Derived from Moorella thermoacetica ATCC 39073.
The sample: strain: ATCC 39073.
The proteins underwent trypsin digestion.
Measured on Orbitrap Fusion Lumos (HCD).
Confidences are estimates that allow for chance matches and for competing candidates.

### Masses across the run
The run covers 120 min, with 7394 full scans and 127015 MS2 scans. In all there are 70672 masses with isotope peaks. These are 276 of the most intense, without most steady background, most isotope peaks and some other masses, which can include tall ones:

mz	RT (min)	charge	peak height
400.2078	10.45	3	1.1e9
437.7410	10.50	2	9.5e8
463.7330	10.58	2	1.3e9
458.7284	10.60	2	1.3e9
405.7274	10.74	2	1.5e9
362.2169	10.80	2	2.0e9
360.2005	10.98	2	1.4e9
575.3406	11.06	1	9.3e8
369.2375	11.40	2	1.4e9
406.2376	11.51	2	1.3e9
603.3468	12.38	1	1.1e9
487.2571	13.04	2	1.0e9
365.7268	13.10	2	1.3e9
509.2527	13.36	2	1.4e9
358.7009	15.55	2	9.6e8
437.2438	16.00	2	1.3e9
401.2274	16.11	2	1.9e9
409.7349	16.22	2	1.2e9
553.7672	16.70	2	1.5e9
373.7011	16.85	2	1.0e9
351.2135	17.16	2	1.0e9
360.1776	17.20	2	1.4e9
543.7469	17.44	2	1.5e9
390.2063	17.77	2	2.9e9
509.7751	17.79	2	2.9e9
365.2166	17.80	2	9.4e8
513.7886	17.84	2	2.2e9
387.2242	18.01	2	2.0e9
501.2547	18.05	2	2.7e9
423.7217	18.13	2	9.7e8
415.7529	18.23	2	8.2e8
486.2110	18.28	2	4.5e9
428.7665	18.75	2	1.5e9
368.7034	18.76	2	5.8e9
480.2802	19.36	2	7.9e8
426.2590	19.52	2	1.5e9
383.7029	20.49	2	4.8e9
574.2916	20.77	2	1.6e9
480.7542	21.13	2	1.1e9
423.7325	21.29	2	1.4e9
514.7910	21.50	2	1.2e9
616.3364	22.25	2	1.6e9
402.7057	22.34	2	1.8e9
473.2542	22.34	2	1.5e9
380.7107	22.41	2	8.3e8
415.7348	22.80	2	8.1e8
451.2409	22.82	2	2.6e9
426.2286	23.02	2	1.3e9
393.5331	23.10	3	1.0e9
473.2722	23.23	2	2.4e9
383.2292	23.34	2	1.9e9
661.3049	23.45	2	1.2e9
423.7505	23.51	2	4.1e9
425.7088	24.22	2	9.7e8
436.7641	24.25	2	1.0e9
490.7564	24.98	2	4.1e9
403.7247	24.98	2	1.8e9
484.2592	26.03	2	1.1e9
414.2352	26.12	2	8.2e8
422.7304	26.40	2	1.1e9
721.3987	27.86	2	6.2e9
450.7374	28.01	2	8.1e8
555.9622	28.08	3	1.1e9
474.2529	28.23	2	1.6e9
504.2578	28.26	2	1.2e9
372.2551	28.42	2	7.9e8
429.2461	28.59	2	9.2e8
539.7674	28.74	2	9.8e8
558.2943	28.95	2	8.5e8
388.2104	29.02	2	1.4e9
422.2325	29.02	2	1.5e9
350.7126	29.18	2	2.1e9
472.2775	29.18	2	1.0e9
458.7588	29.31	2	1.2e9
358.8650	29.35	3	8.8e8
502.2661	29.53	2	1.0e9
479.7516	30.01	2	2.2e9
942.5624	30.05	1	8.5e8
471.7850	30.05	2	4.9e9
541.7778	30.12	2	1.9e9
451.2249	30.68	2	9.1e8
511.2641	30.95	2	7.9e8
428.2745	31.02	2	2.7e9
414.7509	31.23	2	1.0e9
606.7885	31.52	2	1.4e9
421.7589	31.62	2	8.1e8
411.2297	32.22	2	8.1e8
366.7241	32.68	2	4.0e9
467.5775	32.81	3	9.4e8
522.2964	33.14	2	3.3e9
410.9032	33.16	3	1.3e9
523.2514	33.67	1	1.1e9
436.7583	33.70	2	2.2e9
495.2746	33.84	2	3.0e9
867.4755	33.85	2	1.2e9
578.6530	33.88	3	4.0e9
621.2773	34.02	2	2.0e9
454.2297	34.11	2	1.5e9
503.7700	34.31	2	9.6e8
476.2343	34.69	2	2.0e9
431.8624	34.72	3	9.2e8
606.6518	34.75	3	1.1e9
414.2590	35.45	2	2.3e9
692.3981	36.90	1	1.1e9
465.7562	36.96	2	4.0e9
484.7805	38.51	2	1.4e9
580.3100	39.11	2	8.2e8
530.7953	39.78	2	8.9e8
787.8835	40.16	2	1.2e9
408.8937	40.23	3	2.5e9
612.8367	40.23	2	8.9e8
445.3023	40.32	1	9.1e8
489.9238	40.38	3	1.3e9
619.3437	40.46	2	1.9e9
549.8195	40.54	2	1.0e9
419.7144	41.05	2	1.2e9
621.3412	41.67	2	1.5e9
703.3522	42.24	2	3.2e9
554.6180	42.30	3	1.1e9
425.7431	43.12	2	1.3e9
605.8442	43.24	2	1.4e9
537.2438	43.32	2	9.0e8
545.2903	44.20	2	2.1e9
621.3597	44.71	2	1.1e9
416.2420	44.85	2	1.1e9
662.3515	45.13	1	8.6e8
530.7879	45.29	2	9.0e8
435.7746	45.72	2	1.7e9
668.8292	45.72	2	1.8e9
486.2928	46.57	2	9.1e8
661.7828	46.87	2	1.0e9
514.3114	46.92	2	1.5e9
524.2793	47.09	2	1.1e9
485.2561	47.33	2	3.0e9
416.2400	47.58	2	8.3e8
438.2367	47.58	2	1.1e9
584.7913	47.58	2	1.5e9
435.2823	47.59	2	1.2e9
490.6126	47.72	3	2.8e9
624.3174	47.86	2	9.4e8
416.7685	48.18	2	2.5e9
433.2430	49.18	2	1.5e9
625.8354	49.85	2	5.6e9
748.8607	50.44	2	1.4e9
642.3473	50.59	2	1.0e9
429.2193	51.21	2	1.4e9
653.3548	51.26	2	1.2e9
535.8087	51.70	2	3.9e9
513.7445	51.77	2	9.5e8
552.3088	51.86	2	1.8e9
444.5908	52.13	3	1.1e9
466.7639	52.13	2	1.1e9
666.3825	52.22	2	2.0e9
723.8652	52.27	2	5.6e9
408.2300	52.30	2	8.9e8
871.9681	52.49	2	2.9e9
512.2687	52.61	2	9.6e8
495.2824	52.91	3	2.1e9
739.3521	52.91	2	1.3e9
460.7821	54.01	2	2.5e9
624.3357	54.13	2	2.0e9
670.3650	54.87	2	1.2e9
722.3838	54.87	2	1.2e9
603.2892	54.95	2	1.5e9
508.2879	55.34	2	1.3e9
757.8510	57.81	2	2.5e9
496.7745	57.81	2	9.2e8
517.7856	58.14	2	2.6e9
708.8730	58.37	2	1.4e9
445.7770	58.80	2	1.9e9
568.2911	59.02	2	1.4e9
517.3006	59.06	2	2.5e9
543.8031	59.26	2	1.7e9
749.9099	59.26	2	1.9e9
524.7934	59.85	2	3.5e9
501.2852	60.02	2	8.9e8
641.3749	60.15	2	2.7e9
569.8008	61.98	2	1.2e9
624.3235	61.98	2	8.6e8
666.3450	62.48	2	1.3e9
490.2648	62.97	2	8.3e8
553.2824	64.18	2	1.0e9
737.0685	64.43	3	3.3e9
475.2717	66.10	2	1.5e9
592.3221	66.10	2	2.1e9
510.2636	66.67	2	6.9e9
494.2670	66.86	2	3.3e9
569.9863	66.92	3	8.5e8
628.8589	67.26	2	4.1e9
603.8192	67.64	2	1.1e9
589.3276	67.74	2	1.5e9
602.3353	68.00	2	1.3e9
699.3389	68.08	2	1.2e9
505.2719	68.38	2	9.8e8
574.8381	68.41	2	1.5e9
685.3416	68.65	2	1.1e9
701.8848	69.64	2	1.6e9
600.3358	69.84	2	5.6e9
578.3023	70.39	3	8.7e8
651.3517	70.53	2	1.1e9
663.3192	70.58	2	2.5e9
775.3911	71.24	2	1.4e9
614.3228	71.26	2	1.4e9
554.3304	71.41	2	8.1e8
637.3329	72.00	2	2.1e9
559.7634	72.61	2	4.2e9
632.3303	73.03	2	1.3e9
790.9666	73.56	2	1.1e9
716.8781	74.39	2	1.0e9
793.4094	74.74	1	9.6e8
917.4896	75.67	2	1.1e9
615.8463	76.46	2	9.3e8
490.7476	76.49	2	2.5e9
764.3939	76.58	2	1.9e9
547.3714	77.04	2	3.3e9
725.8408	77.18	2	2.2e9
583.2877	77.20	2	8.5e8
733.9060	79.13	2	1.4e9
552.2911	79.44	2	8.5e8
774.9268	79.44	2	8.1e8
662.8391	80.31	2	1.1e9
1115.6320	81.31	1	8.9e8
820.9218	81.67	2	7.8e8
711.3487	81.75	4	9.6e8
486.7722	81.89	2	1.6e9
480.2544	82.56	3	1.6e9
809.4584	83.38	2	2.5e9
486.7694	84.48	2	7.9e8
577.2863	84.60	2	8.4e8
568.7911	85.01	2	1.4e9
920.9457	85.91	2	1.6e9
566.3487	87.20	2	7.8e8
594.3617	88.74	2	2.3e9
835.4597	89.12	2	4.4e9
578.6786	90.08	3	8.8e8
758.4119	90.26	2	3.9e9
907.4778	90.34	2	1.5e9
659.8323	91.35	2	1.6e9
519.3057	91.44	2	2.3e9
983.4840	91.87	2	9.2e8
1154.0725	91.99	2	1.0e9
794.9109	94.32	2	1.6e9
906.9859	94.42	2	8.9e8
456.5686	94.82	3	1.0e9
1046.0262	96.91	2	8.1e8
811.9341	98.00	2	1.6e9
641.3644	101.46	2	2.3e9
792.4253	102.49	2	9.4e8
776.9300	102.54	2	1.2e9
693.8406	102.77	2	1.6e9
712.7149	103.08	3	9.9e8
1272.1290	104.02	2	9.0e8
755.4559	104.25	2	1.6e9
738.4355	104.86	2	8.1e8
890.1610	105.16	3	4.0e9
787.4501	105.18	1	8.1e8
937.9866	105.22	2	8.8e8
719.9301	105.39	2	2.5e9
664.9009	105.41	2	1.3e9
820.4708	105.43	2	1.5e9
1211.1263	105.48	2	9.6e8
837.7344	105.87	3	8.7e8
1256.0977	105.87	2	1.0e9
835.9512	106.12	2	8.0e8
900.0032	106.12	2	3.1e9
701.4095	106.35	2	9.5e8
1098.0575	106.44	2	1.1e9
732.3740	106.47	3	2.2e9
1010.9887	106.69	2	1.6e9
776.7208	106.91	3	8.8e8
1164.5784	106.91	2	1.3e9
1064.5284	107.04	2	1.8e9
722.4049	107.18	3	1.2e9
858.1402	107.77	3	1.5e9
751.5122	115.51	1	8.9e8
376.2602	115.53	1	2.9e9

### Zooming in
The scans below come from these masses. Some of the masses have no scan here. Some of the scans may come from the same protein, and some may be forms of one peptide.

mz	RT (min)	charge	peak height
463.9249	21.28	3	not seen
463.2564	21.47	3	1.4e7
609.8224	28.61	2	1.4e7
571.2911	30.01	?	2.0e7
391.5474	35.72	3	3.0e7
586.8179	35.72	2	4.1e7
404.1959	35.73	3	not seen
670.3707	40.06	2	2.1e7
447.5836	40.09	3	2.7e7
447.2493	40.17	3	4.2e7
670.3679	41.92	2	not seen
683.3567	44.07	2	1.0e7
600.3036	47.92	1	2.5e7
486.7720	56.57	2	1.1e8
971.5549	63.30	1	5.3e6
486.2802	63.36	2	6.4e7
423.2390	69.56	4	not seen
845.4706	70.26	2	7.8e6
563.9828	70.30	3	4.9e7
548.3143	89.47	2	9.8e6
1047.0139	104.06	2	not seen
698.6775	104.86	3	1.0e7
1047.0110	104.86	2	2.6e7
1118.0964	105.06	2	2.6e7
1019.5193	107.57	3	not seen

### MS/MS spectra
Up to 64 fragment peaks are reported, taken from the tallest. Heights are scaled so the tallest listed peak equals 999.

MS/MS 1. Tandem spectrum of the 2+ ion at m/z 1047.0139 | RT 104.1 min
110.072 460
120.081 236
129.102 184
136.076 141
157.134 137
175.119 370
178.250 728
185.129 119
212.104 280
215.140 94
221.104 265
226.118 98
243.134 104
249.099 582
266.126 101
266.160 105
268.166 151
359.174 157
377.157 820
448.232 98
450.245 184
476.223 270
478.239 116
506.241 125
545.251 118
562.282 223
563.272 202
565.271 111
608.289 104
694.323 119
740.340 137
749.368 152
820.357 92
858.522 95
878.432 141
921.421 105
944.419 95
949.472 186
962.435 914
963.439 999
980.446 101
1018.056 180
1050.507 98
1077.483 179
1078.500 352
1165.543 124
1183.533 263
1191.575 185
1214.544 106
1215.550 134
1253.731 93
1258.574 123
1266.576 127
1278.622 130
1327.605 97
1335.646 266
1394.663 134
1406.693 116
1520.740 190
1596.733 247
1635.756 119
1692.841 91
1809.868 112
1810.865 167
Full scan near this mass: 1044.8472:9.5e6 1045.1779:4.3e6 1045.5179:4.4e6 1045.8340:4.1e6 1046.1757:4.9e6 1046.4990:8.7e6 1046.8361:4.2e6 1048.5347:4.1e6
Leading candidate: ALTATDGGAGSLEAAIEDFQR
Conf.: 0.99
Assignments: y1 +R at 175.119; y3 +FQ at 450.245; y4 +D at 565.271; y5 +E at 694.323; y7 +AI at 878.432; y8 +A at 949.472; y9 +E at 1078.500; y11 +SL at 1278.622; y12 +G at 1335.646; y13 +A at 1406.693; y15 +GG at 1520.740; y16 +D at 1635.756; b2 +AL at 185.129; b3-H2O at 268.166; a2 at 157.134; Imm-F at 120.081

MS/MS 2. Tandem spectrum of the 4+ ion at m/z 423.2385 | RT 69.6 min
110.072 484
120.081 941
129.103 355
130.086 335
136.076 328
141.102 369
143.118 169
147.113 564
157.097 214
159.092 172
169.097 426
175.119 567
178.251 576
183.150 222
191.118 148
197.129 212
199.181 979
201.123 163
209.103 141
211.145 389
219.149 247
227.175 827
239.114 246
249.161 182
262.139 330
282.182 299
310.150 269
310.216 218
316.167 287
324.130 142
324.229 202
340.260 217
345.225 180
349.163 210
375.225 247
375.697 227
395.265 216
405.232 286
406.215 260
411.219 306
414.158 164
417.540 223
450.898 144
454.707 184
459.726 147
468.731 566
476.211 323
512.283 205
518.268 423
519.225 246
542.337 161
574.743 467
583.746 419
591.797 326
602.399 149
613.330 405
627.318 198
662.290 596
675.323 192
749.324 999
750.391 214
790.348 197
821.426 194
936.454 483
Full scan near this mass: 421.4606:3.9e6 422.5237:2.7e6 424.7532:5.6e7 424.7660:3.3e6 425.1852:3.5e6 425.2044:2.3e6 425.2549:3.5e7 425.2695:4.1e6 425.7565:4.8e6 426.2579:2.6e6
Leading candidate: LLIPAFVDAHTHLDK
Conf.: 0.99
Assignments: y1 +K at 147.113; y2 +D at 262.139; y3 +L at 375.225; y4 +H at 512.283; y5 +T at 613.330; y6 +H at 750.391; y6^2 at 375.697; y7 +A at 821.426; y7^2 at 411.219; y8 +D at 936.454; y8^2 at 468.731; y9^2 +V at 518.268; y10^2 +F at 591.797; y11^2 +A at 627.318; y12^3 +P at 450.898; b2 +LL at 227.175; b3 +I at 340.260; y1-H2O at 129.103; y1-NH3 at 130.086; y8-H2O^2 at 459.726; a2 at 199.181; int. PA-CO at 141.102; int. PA at 169.097; int. IP-CO at 183.150; int. AH at 209.103; int. IP at 211.145; int. HT at 239.114; int. IPA at 282.182; int. AHT at 310.150; int. PAF at 316.167; int. DAH at 324.130; int. LIP at 324.229; int. LIPA at 395.265; Imm-H at 110.072; Imm-F at 120.081

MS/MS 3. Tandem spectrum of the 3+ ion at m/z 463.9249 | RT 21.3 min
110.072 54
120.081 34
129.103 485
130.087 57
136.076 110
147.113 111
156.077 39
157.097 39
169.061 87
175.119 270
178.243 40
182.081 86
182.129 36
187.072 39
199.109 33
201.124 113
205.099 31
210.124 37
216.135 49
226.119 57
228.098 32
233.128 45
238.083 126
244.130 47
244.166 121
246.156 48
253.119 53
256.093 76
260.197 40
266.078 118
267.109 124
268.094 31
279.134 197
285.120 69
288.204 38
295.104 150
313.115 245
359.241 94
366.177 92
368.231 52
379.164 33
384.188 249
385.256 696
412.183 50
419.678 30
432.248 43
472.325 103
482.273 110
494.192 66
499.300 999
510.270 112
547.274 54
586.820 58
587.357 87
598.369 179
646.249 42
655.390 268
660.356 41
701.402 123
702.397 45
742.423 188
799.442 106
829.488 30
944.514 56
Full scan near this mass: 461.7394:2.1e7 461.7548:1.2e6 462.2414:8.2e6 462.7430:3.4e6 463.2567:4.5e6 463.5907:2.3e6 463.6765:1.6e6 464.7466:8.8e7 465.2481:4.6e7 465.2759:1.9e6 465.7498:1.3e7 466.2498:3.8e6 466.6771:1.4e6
Leading candidate: SKDIDKNDLLAR picked at isotope +2
Conf.: 0.90
Assignments: y1 +R at 175.119; y2 +A at 246.156; y3 +L at 359.241; y4 +L at 472.325; y5 +D at 587.357; y6 +N at 701.402; y7 +K at 829.488; y8 +D at 944.514; y10^2 +DI at 586.820; b2 +SK at 216.135; b2-NH3 at 199.109

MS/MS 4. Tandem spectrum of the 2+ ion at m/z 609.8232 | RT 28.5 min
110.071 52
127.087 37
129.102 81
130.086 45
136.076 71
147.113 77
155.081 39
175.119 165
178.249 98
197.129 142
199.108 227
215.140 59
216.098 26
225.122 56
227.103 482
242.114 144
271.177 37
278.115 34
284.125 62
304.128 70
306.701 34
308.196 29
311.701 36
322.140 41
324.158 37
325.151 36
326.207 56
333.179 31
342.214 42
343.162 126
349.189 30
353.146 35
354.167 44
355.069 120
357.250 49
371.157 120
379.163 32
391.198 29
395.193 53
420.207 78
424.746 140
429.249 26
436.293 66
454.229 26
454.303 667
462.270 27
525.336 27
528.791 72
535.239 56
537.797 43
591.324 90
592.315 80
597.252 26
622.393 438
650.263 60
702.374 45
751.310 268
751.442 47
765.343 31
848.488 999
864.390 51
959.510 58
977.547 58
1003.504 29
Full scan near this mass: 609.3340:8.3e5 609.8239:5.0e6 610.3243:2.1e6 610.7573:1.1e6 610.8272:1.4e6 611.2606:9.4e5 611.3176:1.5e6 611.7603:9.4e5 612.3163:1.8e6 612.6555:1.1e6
Leading candidate: SGPEPEPAPPLK
Conf.: 0.99
Assignments: y1 +K at 147.113; y3 +PL at 357.250; y4 +P at 454.303; y5 +A at 525.336; y6 +P at 622.393; y6^2 at 311.701; y7 +E at 751.442; y8 +P at 848.488; y8^2 at 424.746; y10^2 +PE at 537.797; b3 +SGP at 242.114; b4 +E at 371.157; b6 +PE at 597.252; b8 +PA at 765.343; y1-H2O at 129.102; y1-NH3 at 130.086; y4-H2O at 436.293; y10-H2O^2 at 528.791; b4-H2O at 353.146; a4 at 343.162; int. GP-CO at 127.087; int. GP at 155.081; int. PE-CO at 199.108; int. PE at 227.103; int. GPE at 284.125; int. PPL at 308.196; int. PEP at 324.158; int. PEPA at 395.193

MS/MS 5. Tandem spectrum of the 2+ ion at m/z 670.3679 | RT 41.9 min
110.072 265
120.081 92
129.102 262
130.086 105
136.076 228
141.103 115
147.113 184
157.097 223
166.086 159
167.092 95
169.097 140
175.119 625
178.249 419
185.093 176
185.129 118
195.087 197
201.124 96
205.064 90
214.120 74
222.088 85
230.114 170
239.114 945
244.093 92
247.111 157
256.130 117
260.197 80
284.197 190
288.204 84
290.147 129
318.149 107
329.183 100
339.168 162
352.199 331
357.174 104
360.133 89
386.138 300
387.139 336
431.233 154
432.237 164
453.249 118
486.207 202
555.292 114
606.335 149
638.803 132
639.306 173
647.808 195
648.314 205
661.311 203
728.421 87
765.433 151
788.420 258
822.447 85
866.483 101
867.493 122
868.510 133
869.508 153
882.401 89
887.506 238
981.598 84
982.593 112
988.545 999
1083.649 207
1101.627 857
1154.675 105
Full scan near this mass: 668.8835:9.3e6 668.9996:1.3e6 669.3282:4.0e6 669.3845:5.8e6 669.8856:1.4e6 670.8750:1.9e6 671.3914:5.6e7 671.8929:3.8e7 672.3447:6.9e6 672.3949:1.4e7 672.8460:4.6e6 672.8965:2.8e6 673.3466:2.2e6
Leading candidate: THITVSENLGLR
Conf.: 0.99
Assignments: y1 +R at 175.119; y2 +L at 288.204; y7 at 788.420; y8 +V at 887.506; y9 +T at 988.545; y10 +I at 1101.627; b2 +TH at 239.114; b3 +I at 352.199; b4 +T at 453.249; int. LGL at 284.197; Imm-H at 110.072

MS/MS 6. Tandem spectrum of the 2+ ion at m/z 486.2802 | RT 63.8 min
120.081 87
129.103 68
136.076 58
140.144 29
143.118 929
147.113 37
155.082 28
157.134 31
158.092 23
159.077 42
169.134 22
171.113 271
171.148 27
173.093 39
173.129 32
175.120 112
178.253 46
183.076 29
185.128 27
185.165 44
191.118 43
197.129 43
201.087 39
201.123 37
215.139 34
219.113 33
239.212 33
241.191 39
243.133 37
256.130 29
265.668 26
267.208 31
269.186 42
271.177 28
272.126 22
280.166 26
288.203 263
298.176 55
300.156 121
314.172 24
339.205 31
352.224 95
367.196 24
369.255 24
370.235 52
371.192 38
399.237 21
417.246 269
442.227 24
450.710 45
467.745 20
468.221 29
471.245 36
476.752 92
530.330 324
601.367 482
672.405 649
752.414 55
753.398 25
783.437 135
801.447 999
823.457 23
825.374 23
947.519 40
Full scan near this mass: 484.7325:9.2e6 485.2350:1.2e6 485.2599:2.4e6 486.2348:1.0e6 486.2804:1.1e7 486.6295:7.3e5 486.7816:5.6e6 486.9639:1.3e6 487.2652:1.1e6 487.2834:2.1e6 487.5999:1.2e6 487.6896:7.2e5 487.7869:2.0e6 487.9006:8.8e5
Leading candidate: GIEAALELR
Conf.: 0.99
Assignments: y1 +R at 175.120; y2 +L at 288.203; y3 +E at 417.246; y4 +L at 530.330; y4^2 at 265.668; y5 +A at 601.367; y6 +A at 672.405; y7 +E at 801.447; b2 +GI at 171.113; b3 +E at 300.156; b4 +A at 371.192; b5 +A at 442.227; y1-NH3 at 158.092; y2-NH3 at 271.177; y3-H2O at 399.237; y7-H2O at 783.437; a2 at 143.118; int. AL-CO at 157.134; int. EA-CO at 173.093; int. EA-H2O at 183.076; int. AL at 185.128; int. EA at 201.087; int. IE-CO at 215.139; int. IE at 243.133; int. EAA at 272.126; int. IEA at 314.172

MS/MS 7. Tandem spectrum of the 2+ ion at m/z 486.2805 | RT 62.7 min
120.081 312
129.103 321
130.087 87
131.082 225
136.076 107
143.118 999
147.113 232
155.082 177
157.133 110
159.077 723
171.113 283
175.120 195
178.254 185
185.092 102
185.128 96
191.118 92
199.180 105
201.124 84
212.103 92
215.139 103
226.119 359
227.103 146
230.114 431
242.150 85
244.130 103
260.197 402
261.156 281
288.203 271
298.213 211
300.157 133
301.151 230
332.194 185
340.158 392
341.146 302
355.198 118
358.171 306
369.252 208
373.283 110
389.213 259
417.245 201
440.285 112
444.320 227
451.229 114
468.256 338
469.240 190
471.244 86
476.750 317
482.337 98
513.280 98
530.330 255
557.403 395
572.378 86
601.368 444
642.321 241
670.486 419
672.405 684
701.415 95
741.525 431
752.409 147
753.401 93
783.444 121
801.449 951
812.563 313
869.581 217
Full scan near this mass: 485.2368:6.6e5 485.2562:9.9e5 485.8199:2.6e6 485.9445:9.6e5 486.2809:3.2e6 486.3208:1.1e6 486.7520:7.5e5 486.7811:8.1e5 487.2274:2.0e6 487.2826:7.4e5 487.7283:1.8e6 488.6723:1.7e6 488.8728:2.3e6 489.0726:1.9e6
Same precursor as scan 6. Shared peaks include that scan's b3, y1, y2, y3, y4, y5, y6 and y7.
Leading candidate: GIEAALELR
Conf.: 0.99
Assignments: y1 +R at 175.120; y2 +L at 288.203; y3 +E at 417.245; y4 +L at 530.330; y5 +A at 601.368; y6 +A at 672.405; y7 +E at 801.449; b2 +GI at 171.113; b3 +E at 300.157; y7-H2O at 783.444; a2 at 143.118
Probably co-isolated: TGAAIIAIIK (2+, m/z 485.82): y1 at 147.113; b2 at 159.077; b3 at 230.114; y2 at 260.197; b4 at 301.151; y3 at 373.283; y4 at 444.320; y5 at 557.403; y6 at 670.486; y7 at 741.525; y8 at 812.563; y9 at 869.581

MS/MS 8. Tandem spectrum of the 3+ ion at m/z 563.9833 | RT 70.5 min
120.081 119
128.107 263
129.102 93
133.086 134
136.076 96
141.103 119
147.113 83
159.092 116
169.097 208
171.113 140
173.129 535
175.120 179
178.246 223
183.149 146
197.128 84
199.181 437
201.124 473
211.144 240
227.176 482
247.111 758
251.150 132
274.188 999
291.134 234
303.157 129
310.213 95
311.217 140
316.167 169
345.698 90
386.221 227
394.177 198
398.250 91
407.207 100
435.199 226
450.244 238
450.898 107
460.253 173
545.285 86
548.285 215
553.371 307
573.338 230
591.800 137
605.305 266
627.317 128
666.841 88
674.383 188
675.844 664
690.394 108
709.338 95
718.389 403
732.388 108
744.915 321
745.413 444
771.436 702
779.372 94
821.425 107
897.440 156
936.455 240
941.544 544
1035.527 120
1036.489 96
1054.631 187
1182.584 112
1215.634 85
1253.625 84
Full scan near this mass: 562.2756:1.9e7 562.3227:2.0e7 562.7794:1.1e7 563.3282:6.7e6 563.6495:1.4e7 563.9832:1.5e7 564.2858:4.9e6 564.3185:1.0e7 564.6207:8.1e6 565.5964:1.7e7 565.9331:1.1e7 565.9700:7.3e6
Same neutral mass as scan 2, in a different charge state. Recurring here: scan 2's b2, y1, y7, y8, y10^2, y11^2 and y12^3.
Leading candidate: LLIPAFVDAHTHLDK
Conf.: 0.99
Assignments: y1 +K at 147.113; y7 at 821.425; y8 +D at 936.455; y9 +V at 1035.527; y10 +F at 1182.584; y10^2 at 591.800; y11 +A at 1253.625; y11^2 at 627.317; y12^2 +P at 675.844; y12^3 at 450.898; y13^2 +I at 732.388; b2 +LL at 227.176; y1-H2O at 129.102; y12-H2O^2 at 666.841; a2 at 199.181; Imm-F at 120.081

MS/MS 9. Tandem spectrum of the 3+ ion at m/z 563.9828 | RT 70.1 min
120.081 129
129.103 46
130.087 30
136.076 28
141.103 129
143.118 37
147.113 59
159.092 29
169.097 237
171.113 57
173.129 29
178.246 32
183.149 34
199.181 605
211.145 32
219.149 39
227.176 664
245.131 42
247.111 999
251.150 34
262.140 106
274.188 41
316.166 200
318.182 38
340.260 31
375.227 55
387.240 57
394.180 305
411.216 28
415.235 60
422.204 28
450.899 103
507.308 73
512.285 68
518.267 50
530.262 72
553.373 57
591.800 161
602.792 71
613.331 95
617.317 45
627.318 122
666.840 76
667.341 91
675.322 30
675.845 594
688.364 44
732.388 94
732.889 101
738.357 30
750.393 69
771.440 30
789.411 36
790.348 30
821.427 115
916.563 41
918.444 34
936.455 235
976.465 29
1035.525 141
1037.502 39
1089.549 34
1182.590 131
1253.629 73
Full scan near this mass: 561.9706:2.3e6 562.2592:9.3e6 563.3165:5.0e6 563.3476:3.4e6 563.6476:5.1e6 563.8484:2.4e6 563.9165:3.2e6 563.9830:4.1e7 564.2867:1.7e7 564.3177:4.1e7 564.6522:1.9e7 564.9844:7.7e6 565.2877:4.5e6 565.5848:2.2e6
Same precursor as scan 8 and at about the same time. The peaks in common include scan 8's y9, y10, y10^2, y11, y11^2, y12^2, y12^3 and y13^2.
Leading candidate: LLIPAFVDAHTHLDK
Conf.: 0.99
Assignments: y1 +K at 147.113; y2 +D at 262.140; y3 +L at 375.227; y4 +H at 512.285; y5 +T at 613.331; y6 +H at 750.393; y7 +A at 821.427; y7^2 at 411.216; y8 +D at 936.455; y9 +V at 1035.525; y9^2 at 518.267; y10 +F at 1182.590; y10^2 at 591.800; y11 +A at 1253.629; y11^2 at 627.318; y12^2 +P at 675.845; y12^3 at 450.899; y13^2 +I at 732.388; b2 +LL at 227.176; b3 +I at 340.260; y1-H2O at 129.103; y1-NH3 at 130.087; y8-H2O at 918.444; y12-H2O^2 at 666.840; a2 at 199.181; int. PA-CO at 141.103; int. PA at 169.097; int. IP-CO at 183.149; int. IP at 211.145; int. HL at 251.150; int. PAF at 316.166; int. AFV at 318.182; int. PAFV at 415.235; int. PAFVD at 530.262; Imm-F at 120.081; y12-H2O^2 iso1 at 667.341; y13^2 iso1 at 732.889

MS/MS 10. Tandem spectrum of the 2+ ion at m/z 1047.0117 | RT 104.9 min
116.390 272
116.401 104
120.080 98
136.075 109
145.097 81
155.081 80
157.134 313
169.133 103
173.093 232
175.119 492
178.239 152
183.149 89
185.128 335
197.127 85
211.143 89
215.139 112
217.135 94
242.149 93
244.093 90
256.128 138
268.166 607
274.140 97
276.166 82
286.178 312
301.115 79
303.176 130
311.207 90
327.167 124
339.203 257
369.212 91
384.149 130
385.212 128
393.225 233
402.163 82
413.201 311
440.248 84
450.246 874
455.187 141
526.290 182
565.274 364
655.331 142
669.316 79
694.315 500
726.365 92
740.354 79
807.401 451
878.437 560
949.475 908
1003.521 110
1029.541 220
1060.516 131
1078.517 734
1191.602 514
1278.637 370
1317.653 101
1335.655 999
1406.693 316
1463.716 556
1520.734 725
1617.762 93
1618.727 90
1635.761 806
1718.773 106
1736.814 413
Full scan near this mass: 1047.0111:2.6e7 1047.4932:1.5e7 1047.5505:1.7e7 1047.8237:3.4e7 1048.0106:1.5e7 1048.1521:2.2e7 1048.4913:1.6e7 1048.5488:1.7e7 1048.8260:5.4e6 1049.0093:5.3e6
Same precursor as scan 1. The peaks in common include scan 1's y7, y8, y9, y11, y12, y13, y15 and y16.
Leading candidate: ALTATDGGAGSLEAAIEDFQR
Conf.: 0.99
Assignments: y1 +R at 175.119; y2 +Q at 303.176; y3 +F at 450.246; y4 +D at 565.274; y5 +E at 694.315; y6 +I at 807.401; y7 +A at 878.437; y8 +A at 949.475; y9 +E at 1078.517; y10 +L at 1191.602; y11 +S at 1278.637; y12 +G at 1335.655; y13 +A at 1406.693; y14 +G at 1463.716; y15 +G at 1520.734; y16 +D at 1635.761; y17 +T at 1736.814; b2 +AL at 185.128; b3 +T at 286.178; y9-H2O at 1060.516; y12-H2O at 1317.653; y16-H2O at 1617.762; y16-NH3 at 1618.727; b3-H2O at 268.166; b4-H2O at 339.203; b5-H2O at 440.248; b8-H2O at 669.316; b9-H2O at 740.354; a2 at 157.134; int. TA-CO at 145.097; int. TA-H2O at 155.081; int. TA at 173.093; int. LT-H2O at 197.127; int. LT at 215.139; int. TAT-H2O at 256.128; int. TAT at 274.140; int. DGGA at 301.115; Imm-F at 120.080

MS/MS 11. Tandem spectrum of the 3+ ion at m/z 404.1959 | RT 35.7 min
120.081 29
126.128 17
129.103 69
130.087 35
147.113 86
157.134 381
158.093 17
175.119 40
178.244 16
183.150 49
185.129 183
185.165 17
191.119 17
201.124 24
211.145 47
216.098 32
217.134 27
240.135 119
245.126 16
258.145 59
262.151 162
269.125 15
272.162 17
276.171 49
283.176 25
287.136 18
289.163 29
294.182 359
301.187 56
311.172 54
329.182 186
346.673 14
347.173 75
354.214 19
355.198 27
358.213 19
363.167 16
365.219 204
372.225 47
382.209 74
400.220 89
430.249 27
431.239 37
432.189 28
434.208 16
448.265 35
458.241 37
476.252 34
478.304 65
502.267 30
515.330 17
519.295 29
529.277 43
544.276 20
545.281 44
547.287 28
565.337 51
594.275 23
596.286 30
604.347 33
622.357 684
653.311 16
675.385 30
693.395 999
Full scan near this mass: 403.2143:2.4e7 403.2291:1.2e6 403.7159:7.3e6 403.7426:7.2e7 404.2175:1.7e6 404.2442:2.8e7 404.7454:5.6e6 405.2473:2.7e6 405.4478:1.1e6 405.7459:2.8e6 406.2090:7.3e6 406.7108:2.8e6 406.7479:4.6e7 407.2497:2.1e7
Leading candidate: unassigned

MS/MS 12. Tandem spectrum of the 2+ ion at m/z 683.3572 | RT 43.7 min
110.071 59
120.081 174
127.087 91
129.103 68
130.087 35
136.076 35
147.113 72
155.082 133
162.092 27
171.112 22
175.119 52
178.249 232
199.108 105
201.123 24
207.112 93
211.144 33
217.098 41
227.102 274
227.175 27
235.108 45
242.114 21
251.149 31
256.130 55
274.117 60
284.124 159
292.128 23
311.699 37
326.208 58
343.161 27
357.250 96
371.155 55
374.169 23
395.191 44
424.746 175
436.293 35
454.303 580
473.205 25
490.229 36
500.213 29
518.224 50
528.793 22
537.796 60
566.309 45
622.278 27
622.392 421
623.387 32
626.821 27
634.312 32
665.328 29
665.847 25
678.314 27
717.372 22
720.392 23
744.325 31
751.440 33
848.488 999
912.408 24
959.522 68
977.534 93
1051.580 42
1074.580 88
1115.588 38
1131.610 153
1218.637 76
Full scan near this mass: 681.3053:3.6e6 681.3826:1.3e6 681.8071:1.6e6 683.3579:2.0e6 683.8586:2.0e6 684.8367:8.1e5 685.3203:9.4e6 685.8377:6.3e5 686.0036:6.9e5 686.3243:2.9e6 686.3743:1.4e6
Against scan 4, this peptide measures about 147.07 Da heavier. Recurring here: scan 4's y3, y4, y6, y6^2, y7, y8, y8^2 and y10^2. Moved by the same mass: that scan's b4 to 518.224 (b5 here), b6 to 744.325 (b7 here), b8 to 912.408 (b9 here).
Leading candidate: FSGPEPEPAPPLK
Conf.: 0.99
Assignments: y1 +K at 147.113; y3 +PL at 357.250; y4 +P at 454.303; y6 +PA at 622.392; y6^2 at 311.699; y7 +E at 751.440; y8 +P at 848.488; y8^2 at 424.746; y9 +E at 977.534; y10 +P at 1074.580; y10^2 at 537.796; y11 +G at 1131.610; y11^2 at 566.309; y12 +S at 1218.637; b2 +FS at 235.108; b3 +G at 292.128; b5 +PE at 518.224; b7 +PE at 744.325; b9 +PA at 912.408; y1-H2O at 129.103; y1-NH3 at 130.087; y4-H2O at 436.293; y9-H2O at 959.522; y10-H2O^2 at 528.793; b2-H2O at 217.098; b3-H2O at 274.117; b5-H2O at 500.213; a2 at 207.112; a5 at 490.229; int. GP-CO at 127.087; int. GP at 155.082; int. PE-CO at 199.108; int. PL at 211.144; int. PE at 227.102; int. SGP at 242.114; int. GPE at 284.124; int. SGPE at 371.155; int. PEPA at 395.191; Imm-F at 120.081

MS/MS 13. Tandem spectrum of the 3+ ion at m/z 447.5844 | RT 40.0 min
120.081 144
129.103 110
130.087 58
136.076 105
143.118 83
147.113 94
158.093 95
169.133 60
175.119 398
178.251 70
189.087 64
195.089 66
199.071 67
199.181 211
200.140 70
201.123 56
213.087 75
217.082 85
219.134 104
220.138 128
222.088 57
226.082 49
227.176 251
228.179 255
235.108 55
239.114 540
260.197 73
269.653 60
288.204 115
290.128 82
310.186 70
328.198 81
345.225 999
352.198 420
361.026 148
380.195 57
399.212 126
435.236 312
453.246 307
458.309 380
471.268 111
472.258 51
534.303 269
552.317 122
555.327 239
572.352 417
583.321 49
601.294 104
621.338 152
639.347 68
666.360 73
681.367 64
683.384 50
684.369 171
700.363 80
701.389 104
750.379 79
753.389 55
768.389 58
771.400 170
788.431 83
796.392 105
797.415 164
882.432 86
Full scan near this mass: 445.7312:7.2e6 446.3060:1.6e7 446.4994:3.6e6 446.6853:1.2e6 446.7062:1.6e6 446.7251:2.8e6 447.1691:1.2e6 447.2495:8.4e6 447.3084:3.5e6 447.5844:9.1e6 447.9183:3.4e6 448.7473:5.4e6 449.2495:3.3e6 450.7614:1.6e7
Leading candidate: THITVSENLGLR picked at isotope +1
Conf.: 0.99
Assignments: y1 +R at 175.119; y2 +L at 288.204; y3 +G at 345.225; y4 +L at 458.309; y5 +N at 572.352; y6 +E at 701.389; y7 +S at 788.431; b2 +TH at 239.114; b3 +I at 352.198; b4 +T at 453.246; b5 +V at 552.317; b6 +S at 639.347; b7 +E at 768.389; b8 +N at 882.432; y1-NH3 at 158.093; y3-NH3 at 328.198; y5-NH3 at 555.327; y6-H2O at 683.384; y6-NH3 at 684.369; y7-NH3 at 771.400; b4-H2O at 435.236; b5-H2O at 534.303; b6-H2O at 621.338; b7-H2O at 750.379; int. SE-CO at 189.087; int. SE-H2O at 199.071; int. TV at 201.123; int. SE at 217.082

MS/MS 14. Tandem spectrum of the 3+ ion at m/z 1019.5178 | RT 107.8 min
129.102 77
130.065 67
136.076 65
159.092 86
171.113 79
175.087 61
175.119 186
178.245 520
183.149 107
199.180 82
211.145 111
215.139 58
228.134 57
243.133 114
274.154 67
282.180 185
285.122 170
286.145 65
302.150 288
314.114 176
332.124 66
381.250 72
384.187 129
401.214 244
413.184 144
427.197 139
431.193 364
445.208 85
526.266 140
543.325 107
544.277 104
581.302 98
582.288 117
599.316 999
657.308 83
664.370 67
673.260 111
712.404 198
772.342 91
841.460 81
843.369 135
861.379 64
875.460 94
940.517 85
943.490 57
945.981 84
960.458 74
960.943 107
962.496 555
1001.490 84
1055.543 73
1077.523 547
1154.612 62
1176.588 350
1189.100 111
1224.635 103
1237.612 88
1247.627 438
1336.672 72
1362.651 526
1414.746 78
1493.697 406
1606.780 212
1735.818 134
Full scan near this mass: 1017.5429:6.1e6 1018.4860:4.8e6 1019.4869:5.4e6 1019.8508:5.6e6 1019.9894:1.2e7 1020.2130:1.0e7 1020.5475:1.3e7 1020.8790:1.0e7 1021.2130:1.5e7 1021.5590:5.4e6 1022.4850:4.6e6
Leading candidate: LGVDGLGGAPHLSPGMQQWVDYIFELAGK picked at isotope +1
Conf.: 0.55
Assignments: y6 at 664.370; y8 +YI at 940.517; y9 +D at 1055.543; y10 +V at 1154.612; b2 +LG at 171.113; y1-H2O at 129.102; Imm-Y at 136.076; Imm-W at 159.092

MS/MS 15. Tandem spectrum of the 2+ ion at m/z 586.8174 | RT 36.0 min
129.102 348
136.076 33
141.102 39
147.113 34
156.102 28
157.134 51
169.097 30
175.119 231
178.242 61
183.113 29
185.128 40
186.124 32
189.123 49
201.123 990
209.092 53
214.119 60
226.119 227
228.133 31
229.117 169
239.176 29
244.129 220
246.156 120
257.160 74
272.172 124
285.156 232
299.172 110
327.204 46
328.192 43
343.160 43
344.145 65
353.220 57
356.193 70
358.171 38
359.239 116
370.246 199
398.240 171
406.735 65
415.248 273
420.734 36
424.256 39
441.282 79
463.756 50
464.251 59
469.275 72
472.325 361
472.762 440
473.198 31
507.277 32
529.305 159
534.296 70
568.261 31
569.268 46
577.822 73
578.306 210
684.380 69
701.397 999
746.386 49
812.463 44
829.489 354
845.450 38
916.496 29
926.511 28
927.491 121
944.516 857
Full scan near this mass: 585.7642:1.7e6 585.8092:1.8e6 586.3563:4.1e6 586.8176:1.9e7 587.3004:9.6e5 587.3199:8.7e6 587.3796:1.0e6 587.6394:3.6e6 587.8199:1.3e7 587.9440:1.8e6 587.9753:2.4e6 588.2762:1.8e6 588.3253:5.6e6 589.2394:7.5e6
Leading candidate: DIDKNDLLAR
Conf.: 0.99
Assignments: y1 +R at 175.119; y2 +A at 246.156; y3 +L at 359.239; y4 +L at 472.325; y6 +ND at 701.397; y7 +K at 829.489; y7^2 at 415.248; y8 +D at 944.516; y8^2 at 472.762; y9^2 +I at 529.305; b2 +DI at 229.117; b3 +D at 344.145; y7-NH3 at 812.463; y7-NH3^2 at 406.735; y8-H2O at 926.511; y8-H2O^2 at 463.756; a2 at 201.123; prec-NH3^2 at 578.306; int. LA-CO at 157.134; int. LA at 185.128; int. DK at 244.129; int. NDL at 343.160; int. DKN at 358.171; int. DKND at 473.198

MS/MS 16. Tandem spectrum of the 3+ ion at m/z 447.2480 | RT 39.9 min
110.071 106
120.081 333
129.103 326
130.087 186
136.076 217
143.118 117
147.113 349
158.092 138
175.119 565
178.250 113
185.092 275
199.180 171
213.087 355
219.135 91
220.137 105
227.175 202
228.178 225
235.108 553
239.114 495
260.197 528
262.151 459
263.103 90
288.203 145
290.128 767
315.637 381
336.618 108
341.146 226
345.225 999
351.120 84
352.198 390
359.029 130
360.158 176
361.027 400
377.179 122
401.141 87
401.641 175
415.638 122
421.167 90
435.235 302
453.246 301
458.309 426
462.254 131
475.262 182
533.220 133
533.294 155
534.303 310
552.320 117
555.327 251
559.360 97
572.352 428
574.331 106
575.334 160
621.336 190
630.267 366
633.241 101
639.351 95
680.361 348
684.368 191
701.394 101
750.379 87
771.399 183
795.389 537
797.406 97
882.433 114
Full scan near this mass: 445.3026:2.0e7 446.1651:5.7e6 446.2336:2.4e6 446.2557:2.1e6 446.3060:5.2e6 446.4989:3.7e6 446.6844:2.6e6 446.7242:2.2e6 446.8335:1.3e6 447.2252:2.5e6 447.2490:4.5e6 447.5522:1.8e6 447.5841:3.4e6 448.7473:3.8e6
Same neutral mass as scan 5, in a different charge state, but 2 min earlier. Shared peaks include that scan's b2, b3, b4, y1 and y2.
Leading candidate: THITVSENLGLR
Conf.: 0.99
Assignments: y1 +R at 175.119; y2 +L at 288.203; y3 +G at 345.225; y4 +L at 458.309; y5 +N at 572.352; y6 +E at 701.394; b2 +TH at 239.114; b3 +I at 352.198; b4 +T at 453.246; b6 +VS at 639.351; b8 +EN at 882.433; y1-NH3 at 158.092; y5-NH3 at 555.327; y6-NH3 at 684.368; y7-NH3 at 771.399; b4-H2O at 435.235; b5-H2O at 534.303; b6-H2O at 621.336; b7-H2O at 750.379; Imm-H at 110.071

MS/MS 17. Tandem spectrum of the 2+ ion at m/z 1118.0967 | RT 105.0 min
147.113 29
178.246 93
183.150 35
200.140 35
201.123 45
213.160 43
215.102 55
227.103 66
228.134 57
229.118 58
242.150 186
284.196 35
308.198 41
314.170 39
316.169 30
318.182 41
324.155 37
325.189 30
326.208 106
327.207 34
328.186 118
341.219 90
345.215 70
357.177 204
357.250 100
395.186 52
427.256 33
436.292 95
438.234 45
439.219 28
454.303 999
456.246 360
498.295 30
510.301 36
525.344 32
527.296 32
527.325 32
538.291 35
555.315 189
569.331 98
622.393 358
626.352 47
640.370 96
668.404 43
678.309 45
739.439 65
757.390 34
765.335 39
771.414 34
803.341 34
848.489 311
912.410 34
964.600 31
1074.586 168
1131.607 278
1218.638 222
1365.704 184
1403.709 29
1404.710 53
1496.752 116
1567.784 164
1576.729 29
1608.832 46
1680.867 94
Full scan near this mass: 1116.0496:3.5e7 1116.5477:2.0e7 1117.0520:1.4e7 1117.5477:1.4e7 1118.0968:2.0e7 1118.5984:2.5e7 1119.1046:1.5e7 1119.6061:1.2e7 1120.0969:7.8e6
Relative to scan 12, the neutral mass is about 869.48 Da heavier. The peaks in common include scan 12's y1, y3, y4, y6, y8, y10, y11 and y12.
Leading candidate: VDLQVIAMFSGPEPEPAPPLK
Conf.: 0.99
Assignments: y1 +K at 147.113; y3 +PL at 357.250; y4 +P at 454.303; y5 +A at 525.344; y6 +P at 622.393; y8 +PE at 848.489; y10 +PE at 1074.586; y11 +G at 1131.607; y12 +S at 1218.638; y13 +F at 1365.704; y14 +M at 1496.752; y15 +A at 1567.784; y16 +I at 1680.867; b2 +VD at 215.102; b3 +L at 328.186; b4 +Q at 456.246; b5 +V at 555.315; b6 +I at 668.404; b7 +A at 739.439; y4-H2O at 436.292; b4-H2O at 438.234; b4-NH3 at 439.219; b5-NH3 at 538.291; int. QV-CO at 200.140; int. DL-CO at 201.123; int. VI at 213.160; int. PE at 227.103; int. QV at 228.134; int. DL at 229.118; int. LQ at 242.150; int. VIA at 284.196; int. PPL at 308.198; int. IAM at 316.169; int. PEP at 324.155; int. LQV at 341.219; int. DLQ at 357.177

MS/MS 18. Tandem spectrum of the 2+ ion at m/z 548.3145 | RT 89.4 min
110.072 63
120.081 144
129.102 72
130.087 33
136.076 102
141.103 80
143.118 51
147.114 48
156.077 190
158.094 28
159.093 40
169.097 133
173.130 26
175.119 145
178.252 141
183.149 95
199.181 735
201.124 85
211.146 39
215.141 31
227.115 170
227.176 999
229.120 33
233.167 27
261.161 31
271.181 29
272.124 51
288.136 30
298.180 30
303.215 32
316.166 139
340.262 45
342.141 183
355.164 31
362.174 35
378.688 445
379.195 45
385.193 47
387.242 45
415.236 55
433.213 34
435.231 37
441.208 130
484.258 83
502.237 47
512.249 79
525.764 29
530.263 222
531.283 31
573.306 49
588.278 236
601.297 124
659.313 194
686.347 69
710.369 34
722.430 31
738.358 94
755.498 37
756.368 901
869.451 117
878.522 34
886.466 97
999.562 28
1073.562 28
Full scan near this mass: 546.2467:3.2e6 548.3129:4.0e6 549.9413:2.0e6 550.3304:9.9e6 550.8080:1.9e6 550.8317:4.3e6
Relative to scan 2, the neutral mass is about 594.31 Da lighter. Shared peaks include that scan's b2 and b3. Shifted by that mass: that scan's y6 to 156.077 (y1 here), y7 to 227.115 (y2 here), y8 to 342.141 (y3 here).
Leading candidate: LLIPAFVDAH
Conf.: 0.99
Assignments: y1 +H at 156.077; y2 +A at 227.115; y3 +D at 342.141; y4 +V at 441.208; y5 +F at 588.278; y6 +A at 659.313; y7 +P at 756.368; y7^2 at 378.688; y8 +I at 869.451; y8^2 at 435.231; b2 +LL at 227.176; b3 +I at 340.262; y7-H2O at 738.358; a2 at 199.181; int. PA-CO at 141.103; int. PA at 169.097; int. IP-CO at 183.149; int. IP at 211.146; int. PAF at 316.166; int. FVD at 362.174; int. PAFV at 415.236; int. PAFVD at 530.263; int. PAFVDA at 601.297; Imm-H at 110.072; Imm-F at 120.081

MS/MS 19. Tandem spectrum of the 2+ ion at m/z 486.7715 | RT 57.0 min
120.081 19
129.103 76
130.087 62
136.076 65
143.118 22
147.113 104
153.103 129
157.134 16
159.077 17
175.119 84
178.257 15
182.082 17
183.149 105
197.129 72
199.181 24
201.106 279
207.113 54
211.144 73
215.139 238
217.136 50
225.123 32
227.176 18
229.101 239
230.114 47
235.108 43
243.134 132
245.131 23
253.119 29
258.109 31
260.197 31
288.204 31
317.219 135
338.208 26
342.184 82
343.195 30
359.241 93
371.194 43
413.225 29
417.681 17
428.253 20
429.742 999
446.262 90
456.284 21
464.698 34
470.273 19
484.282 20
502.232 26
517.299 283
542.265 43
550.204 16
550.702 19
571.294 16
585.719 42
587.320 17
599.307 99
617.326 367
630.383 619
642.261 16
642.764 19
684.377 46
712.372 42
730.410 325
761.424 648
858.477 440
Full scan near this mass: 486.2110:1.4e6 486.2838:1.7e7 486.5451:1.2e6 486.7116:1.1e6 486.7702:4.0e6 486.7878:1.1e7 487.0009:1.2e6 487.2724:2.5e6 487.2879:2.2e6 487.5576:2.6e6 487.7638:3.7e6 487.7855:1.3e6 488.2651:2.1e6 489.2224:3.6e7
Leading candidate: ELLEEALR
Conf.: 0.80
Assignments: y1 +R at 175.119; y2 +L at 288.204; y3 +A at 359.241; y5 +EE at 617.326; y6 +L at 730.410; b2 +EL at 243.134; y4-H2O at 470.273; b2-H2O at 225.123; b3-H2O at 338.208; a2 at 215.139
Probably co-isolated: IPMIAEGLK (2+, m/z 486.28): y1 at 147.113; b2 at 211.144; y2 at 260.197; y3 at 317.219; b3 at 342.184; y4 at 446.262; y5 at 517.299; y6 at 630.383; b7 at 712.372; y7 at 761.424; y8 at 858.477

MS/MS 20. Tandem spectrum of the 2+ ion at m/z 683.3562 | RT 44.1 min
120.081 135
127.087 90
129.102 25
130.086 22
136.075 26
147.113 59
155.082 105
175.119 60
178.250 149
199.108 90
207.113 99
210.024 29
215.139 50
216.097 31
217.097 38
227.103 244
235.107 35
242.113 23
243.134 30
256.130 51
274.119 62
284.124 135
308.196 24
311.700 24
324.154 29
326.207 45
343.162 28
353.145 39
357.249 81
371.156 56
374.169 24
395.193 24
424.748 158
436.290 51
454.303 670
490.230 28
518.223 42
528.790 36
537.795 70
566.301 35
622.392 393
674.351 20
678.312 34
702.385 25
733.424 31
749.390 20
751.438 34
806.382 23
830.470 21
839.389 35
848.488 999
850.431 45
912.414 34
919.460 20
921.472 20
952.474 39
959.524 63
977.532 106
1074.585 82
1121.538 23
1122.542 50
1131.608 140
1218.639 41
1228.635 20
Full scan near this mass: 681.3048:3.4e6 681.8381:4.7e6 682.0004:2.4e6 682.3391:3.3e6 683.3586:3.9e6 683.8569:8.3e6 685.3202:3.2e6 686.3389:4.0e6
Same precursor as scan 12 and at about the same time. Shared peaks include scan 12's y8, y8^2, y9, y10, y10^2, y11, y11^2 and y12.
Leading candidate: FSGPEPEPAPPLK
Conf.: 0.99
Assignments: y1 +K at 147.113; y3 +PL at 357.249; y4 +P at 454.303; y6 +PA at 622.392; y6^2 at 311.700; y7 +E at 751.438; y8 +P at 848.488; y8^2 at 424.748; y9 +E at 977.532; y10 +P at 1074.585; y10^2 at 537.795; y11 +G at 1131.608; y11^2 at 566.301; y12 +S at 1218.639; b2 +FS at 235.107; b5 +GPE at 518.223; b9 at 912.414; y1-H2O at 129.102; y1-NH3 at 130.086; y4-H2O at 436.290; y7-H2O at 733.424; y8-H2O at 830.470; y9-H2O at 959.524; y10-H2O^2 at 528.790; b2-H2O at 217.097; b3-H2O at 274.119; a2 at 207.113; a5 at 490.230; prec-H2O^2 at 674.351; int. GP-CO at 127.087; int. GP at 155.082; int. PE-CO at 199.108; int. PE at 227.103; int. SGP at 242.113; int. GPE at 284.124; int. PPL at 308.196; int. PEP at 324.154; int. SGPE at 371.156; int. PEPA at 395.193; Imm-F at 120.081

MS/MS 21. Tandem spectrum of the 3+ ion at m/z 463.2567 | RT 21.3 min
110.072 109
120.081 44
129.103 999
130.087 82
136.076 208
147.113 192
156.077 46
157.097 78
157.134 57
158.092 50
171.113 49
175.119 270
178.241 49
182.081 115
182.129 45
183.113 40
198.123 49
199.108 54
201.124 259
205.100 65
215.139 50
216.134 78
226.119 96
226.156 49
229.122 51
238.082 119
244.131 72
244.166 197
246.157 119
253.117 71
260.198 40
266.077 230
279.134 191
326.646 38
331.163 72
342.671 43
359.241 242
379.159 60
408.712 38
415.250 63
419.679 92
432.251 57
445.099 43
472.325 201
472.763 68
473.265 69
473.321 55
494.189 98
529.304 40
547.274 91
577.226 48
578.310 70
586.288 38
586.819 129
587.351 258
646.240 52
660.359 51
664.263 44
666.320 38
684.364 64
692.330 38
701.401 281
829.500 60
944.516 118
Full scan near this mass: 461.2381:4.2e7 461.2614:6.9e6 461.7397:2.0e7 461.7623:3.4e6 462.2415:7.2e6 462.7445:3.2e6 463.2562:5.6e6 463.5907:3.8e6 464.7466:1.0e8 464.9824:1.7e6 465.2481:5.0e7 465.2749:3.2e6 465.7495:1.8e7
Relative to scan 15, the neutral mass is about 215.13 Da heavier. Recurring here: scan 15's y2, y3, y4, y6, y7^2, y8, y8^2 and y9^2.
Leading candidate: SKDIDKNDLLAR
Conf.: 0.99
Assignments: y1 +R at 175.119; y2 +A at 246.157; y3 +L at 359.241; y4 +L at 472.325; y5 +D at 587.351; y6 +N at 701.401; y7^2 +K at 415.250; y8 +D at 944.516; y8^2 at 472.763; y9^2 +I at 529.304; y10^2 +D at 586.819; b2 +SK at 216.134; b3 +D at 331.163; y1-NH3 at 158.092; y6-NH3 at 684.364; y10-NH3^2 at 578.310; b2-H2O at 198.123; b2-NH3 at 199.108; y8^2 iso1 at 473.265

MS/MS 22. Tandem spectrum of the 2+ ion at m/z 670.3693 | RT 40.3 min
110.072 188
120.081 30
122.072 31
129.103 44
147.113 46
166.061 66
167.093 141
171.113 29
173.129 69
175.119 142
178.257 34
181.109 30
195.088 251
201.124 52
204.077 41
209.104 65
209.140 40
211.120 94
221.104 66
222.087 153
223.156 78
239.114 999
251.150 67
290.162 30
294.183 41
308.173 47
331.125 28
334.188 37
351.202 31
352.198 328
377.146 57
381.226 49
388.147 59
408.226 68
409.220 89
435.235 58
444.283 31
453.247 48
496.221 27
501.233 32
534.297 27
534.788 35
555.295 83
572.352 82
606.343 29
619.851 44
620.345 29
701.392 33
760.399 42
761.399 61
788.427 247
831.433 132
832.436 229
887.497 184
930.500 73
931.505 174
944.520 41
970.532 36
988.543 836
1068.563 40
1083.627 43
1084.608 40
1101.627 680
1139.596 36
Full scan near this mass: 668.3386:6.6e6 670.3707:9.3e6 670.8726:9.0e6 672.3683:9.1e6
The same neutral mass as scan 16, in a different charge state and at about the same time. Shared peaks include scan 16's b2, b3, b4, y1, y5 and y6.
Leading candidate: THITVSENLGLR
Conf.: 0.99
Assignments: y1 +R at 175.119; y5 at 572.352; y6 +E at 701.392; y6^2 at 351.202; y7 +S at 788.427; y8 +V at 887.497; y9 +T at 988.543; y10 +I at 1101.627; y11^2 +H at 619.851; b2 +TH at 239.114; b3 +I at 352.198; b4 +T at 453.247; y9-H2O at 970.532; y10-NH3 at 1084.608; b2-H2O at 221.104; b3-H2O at 334.188; b4-H2O at 435.235; a2 at 211.120; int. LG at 171.113; int. TV-CO at 173.129; int. TV at 201.124; int. HI-CO at 223.156; int. HI at 251.150; int. SEN at 331.125; Imm-H at 110.072

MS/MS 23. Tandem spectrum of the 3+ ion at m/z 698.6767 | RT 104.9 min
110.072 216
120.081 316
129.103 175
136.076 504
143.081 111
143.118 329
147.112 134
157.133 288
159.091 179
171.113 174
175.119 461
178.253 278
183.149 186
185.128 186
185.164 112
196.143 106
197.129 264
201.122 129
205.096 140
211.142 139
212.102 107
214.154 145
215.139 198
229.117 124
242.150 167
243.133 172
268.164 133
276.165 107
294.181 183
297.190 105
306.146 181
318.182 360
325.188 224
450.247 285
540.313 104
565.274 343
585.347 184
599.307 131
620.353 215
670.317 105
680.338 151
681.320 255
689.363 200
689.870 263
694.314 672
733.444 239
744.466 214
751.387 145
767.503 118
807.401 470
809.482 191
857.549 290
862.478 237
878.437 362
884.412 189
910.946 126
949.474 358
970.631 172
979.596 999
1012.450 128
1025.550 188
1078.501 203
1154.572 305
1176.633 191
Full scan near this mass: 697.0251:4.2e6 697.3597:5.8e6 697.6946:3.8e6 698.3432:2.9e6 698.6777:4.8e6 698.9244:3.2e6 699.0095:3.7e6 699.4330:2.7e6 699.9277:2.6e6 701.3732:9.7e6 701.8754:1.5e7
Leading candidate: ALTATDGGAGSLEAAIEDFQR picked at isotope +1
Conf.: 0.90
Assignments: y1 +R at 175.119; y3 +FQ at 450.247; y4 +D at 565.274; y5 +E at 694.314; y6 +I at 807.401; y7 +A at 878.437; y8 +A at 949.474; b2 +AL at 185.128; b3-H2O at 268.164; b11-H2O at 884.412; a2 at 157.133; Imm-F at 120.081

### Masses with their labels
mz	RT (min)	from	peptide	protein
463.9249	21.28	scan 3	SKDIDKNDLLAR picked at isotope +2	Amidohydrolase (Q2RL98)
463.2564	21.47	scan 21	SKDIDKNDLLAR	Amidohydrolase (Q2RL98)
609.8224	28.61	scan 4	SGPEPEPAPPLK	Amidohydrolase (Q2RL98)
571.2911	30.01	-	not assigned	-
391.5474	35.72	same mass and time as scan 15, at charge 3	DIDKNDLLAR	Amidohydrolase (Q2RL98)
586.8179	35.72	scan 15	DIDKNDLLAR	Amidohydrolase (Q2RL98)
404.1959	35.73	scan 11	not assigned	-
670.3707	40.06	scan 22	THITVSENLGLR	Amidohydrolase (Q2RL98)
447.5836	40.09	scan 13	THITVSENLGLR picked at isotope +1	Amidohydrolase (Q2RL98)
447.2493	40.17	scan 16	THITVSENLGLR	Amidohydrolase (Q2RL98)
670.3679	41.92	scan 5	THITVSENLGLR	Amidohydrolase (Q2RL98)
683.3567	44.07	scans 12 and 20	FSGPEPEPAPPLK	Amidohydrolase (Q2RL98)
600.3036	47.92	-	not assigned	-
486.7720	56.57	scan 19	ELLEEALR (uncertain)	Amidohydrolase (Q2RL98), if the peptide is right
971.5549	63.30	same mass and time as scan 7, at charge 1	GIEAALELR	Amidohydrolase (Q2RL98)
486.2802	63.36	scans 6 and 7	GIEAALELR	Amidohydrolase (Q2RL98)
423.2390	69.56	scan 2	LLIPAFVDAHTHLDK	Amidohydrolase (Q2RL98)
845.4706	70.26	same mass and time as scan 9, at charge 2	LLIPAFVDAHTHLDK	Amidohydrolase (Q2RL98)
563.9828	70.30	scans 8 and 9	LLIPAFVDAHTHLDK	Amidohydrolase (Q2RL98)
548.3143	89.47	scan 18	LLIPAFVDAH	Amidohydrolase (Q2RL98)
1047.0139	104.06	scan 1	ALTATDGGAGSLEAAIEDFQR	Amidohydrolase (Q2RL98)
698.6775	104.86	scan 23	ALTATDGGAGSLEAAIEDFQR picked at isotope +1	Amidohydrolase (Q2RL98)
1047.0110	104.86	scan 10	ALTATDGGAGSLEAAIEDFQR	Amidohydrolase (Q2RL98)
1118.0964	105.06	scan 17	VDLQVIAMFSGPEPEPAPPLK	Amidohydrolase (Q2RL98)
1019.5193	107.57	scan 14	LGVDGLGGAPHLSPGMQQWVDYIFELAGK picked at isotope +1 (uncertain)	Amidohydrolase (Q2RL98), if the peptide is right

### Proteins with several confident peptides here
- Scans 1, 2, 3, 4, 5, 6, 7, 8, 9, 10, 12, 13, 15, 16, 17, 18, 20, 21, 22 and 23: 10 peptides of Amidohydrolase (Moth_0460, Q2RL98). These scans cover residues 48-83, 85-96, 114-134 and 141-161 of its 407 residues. Scans 14 and 19 may belong here too.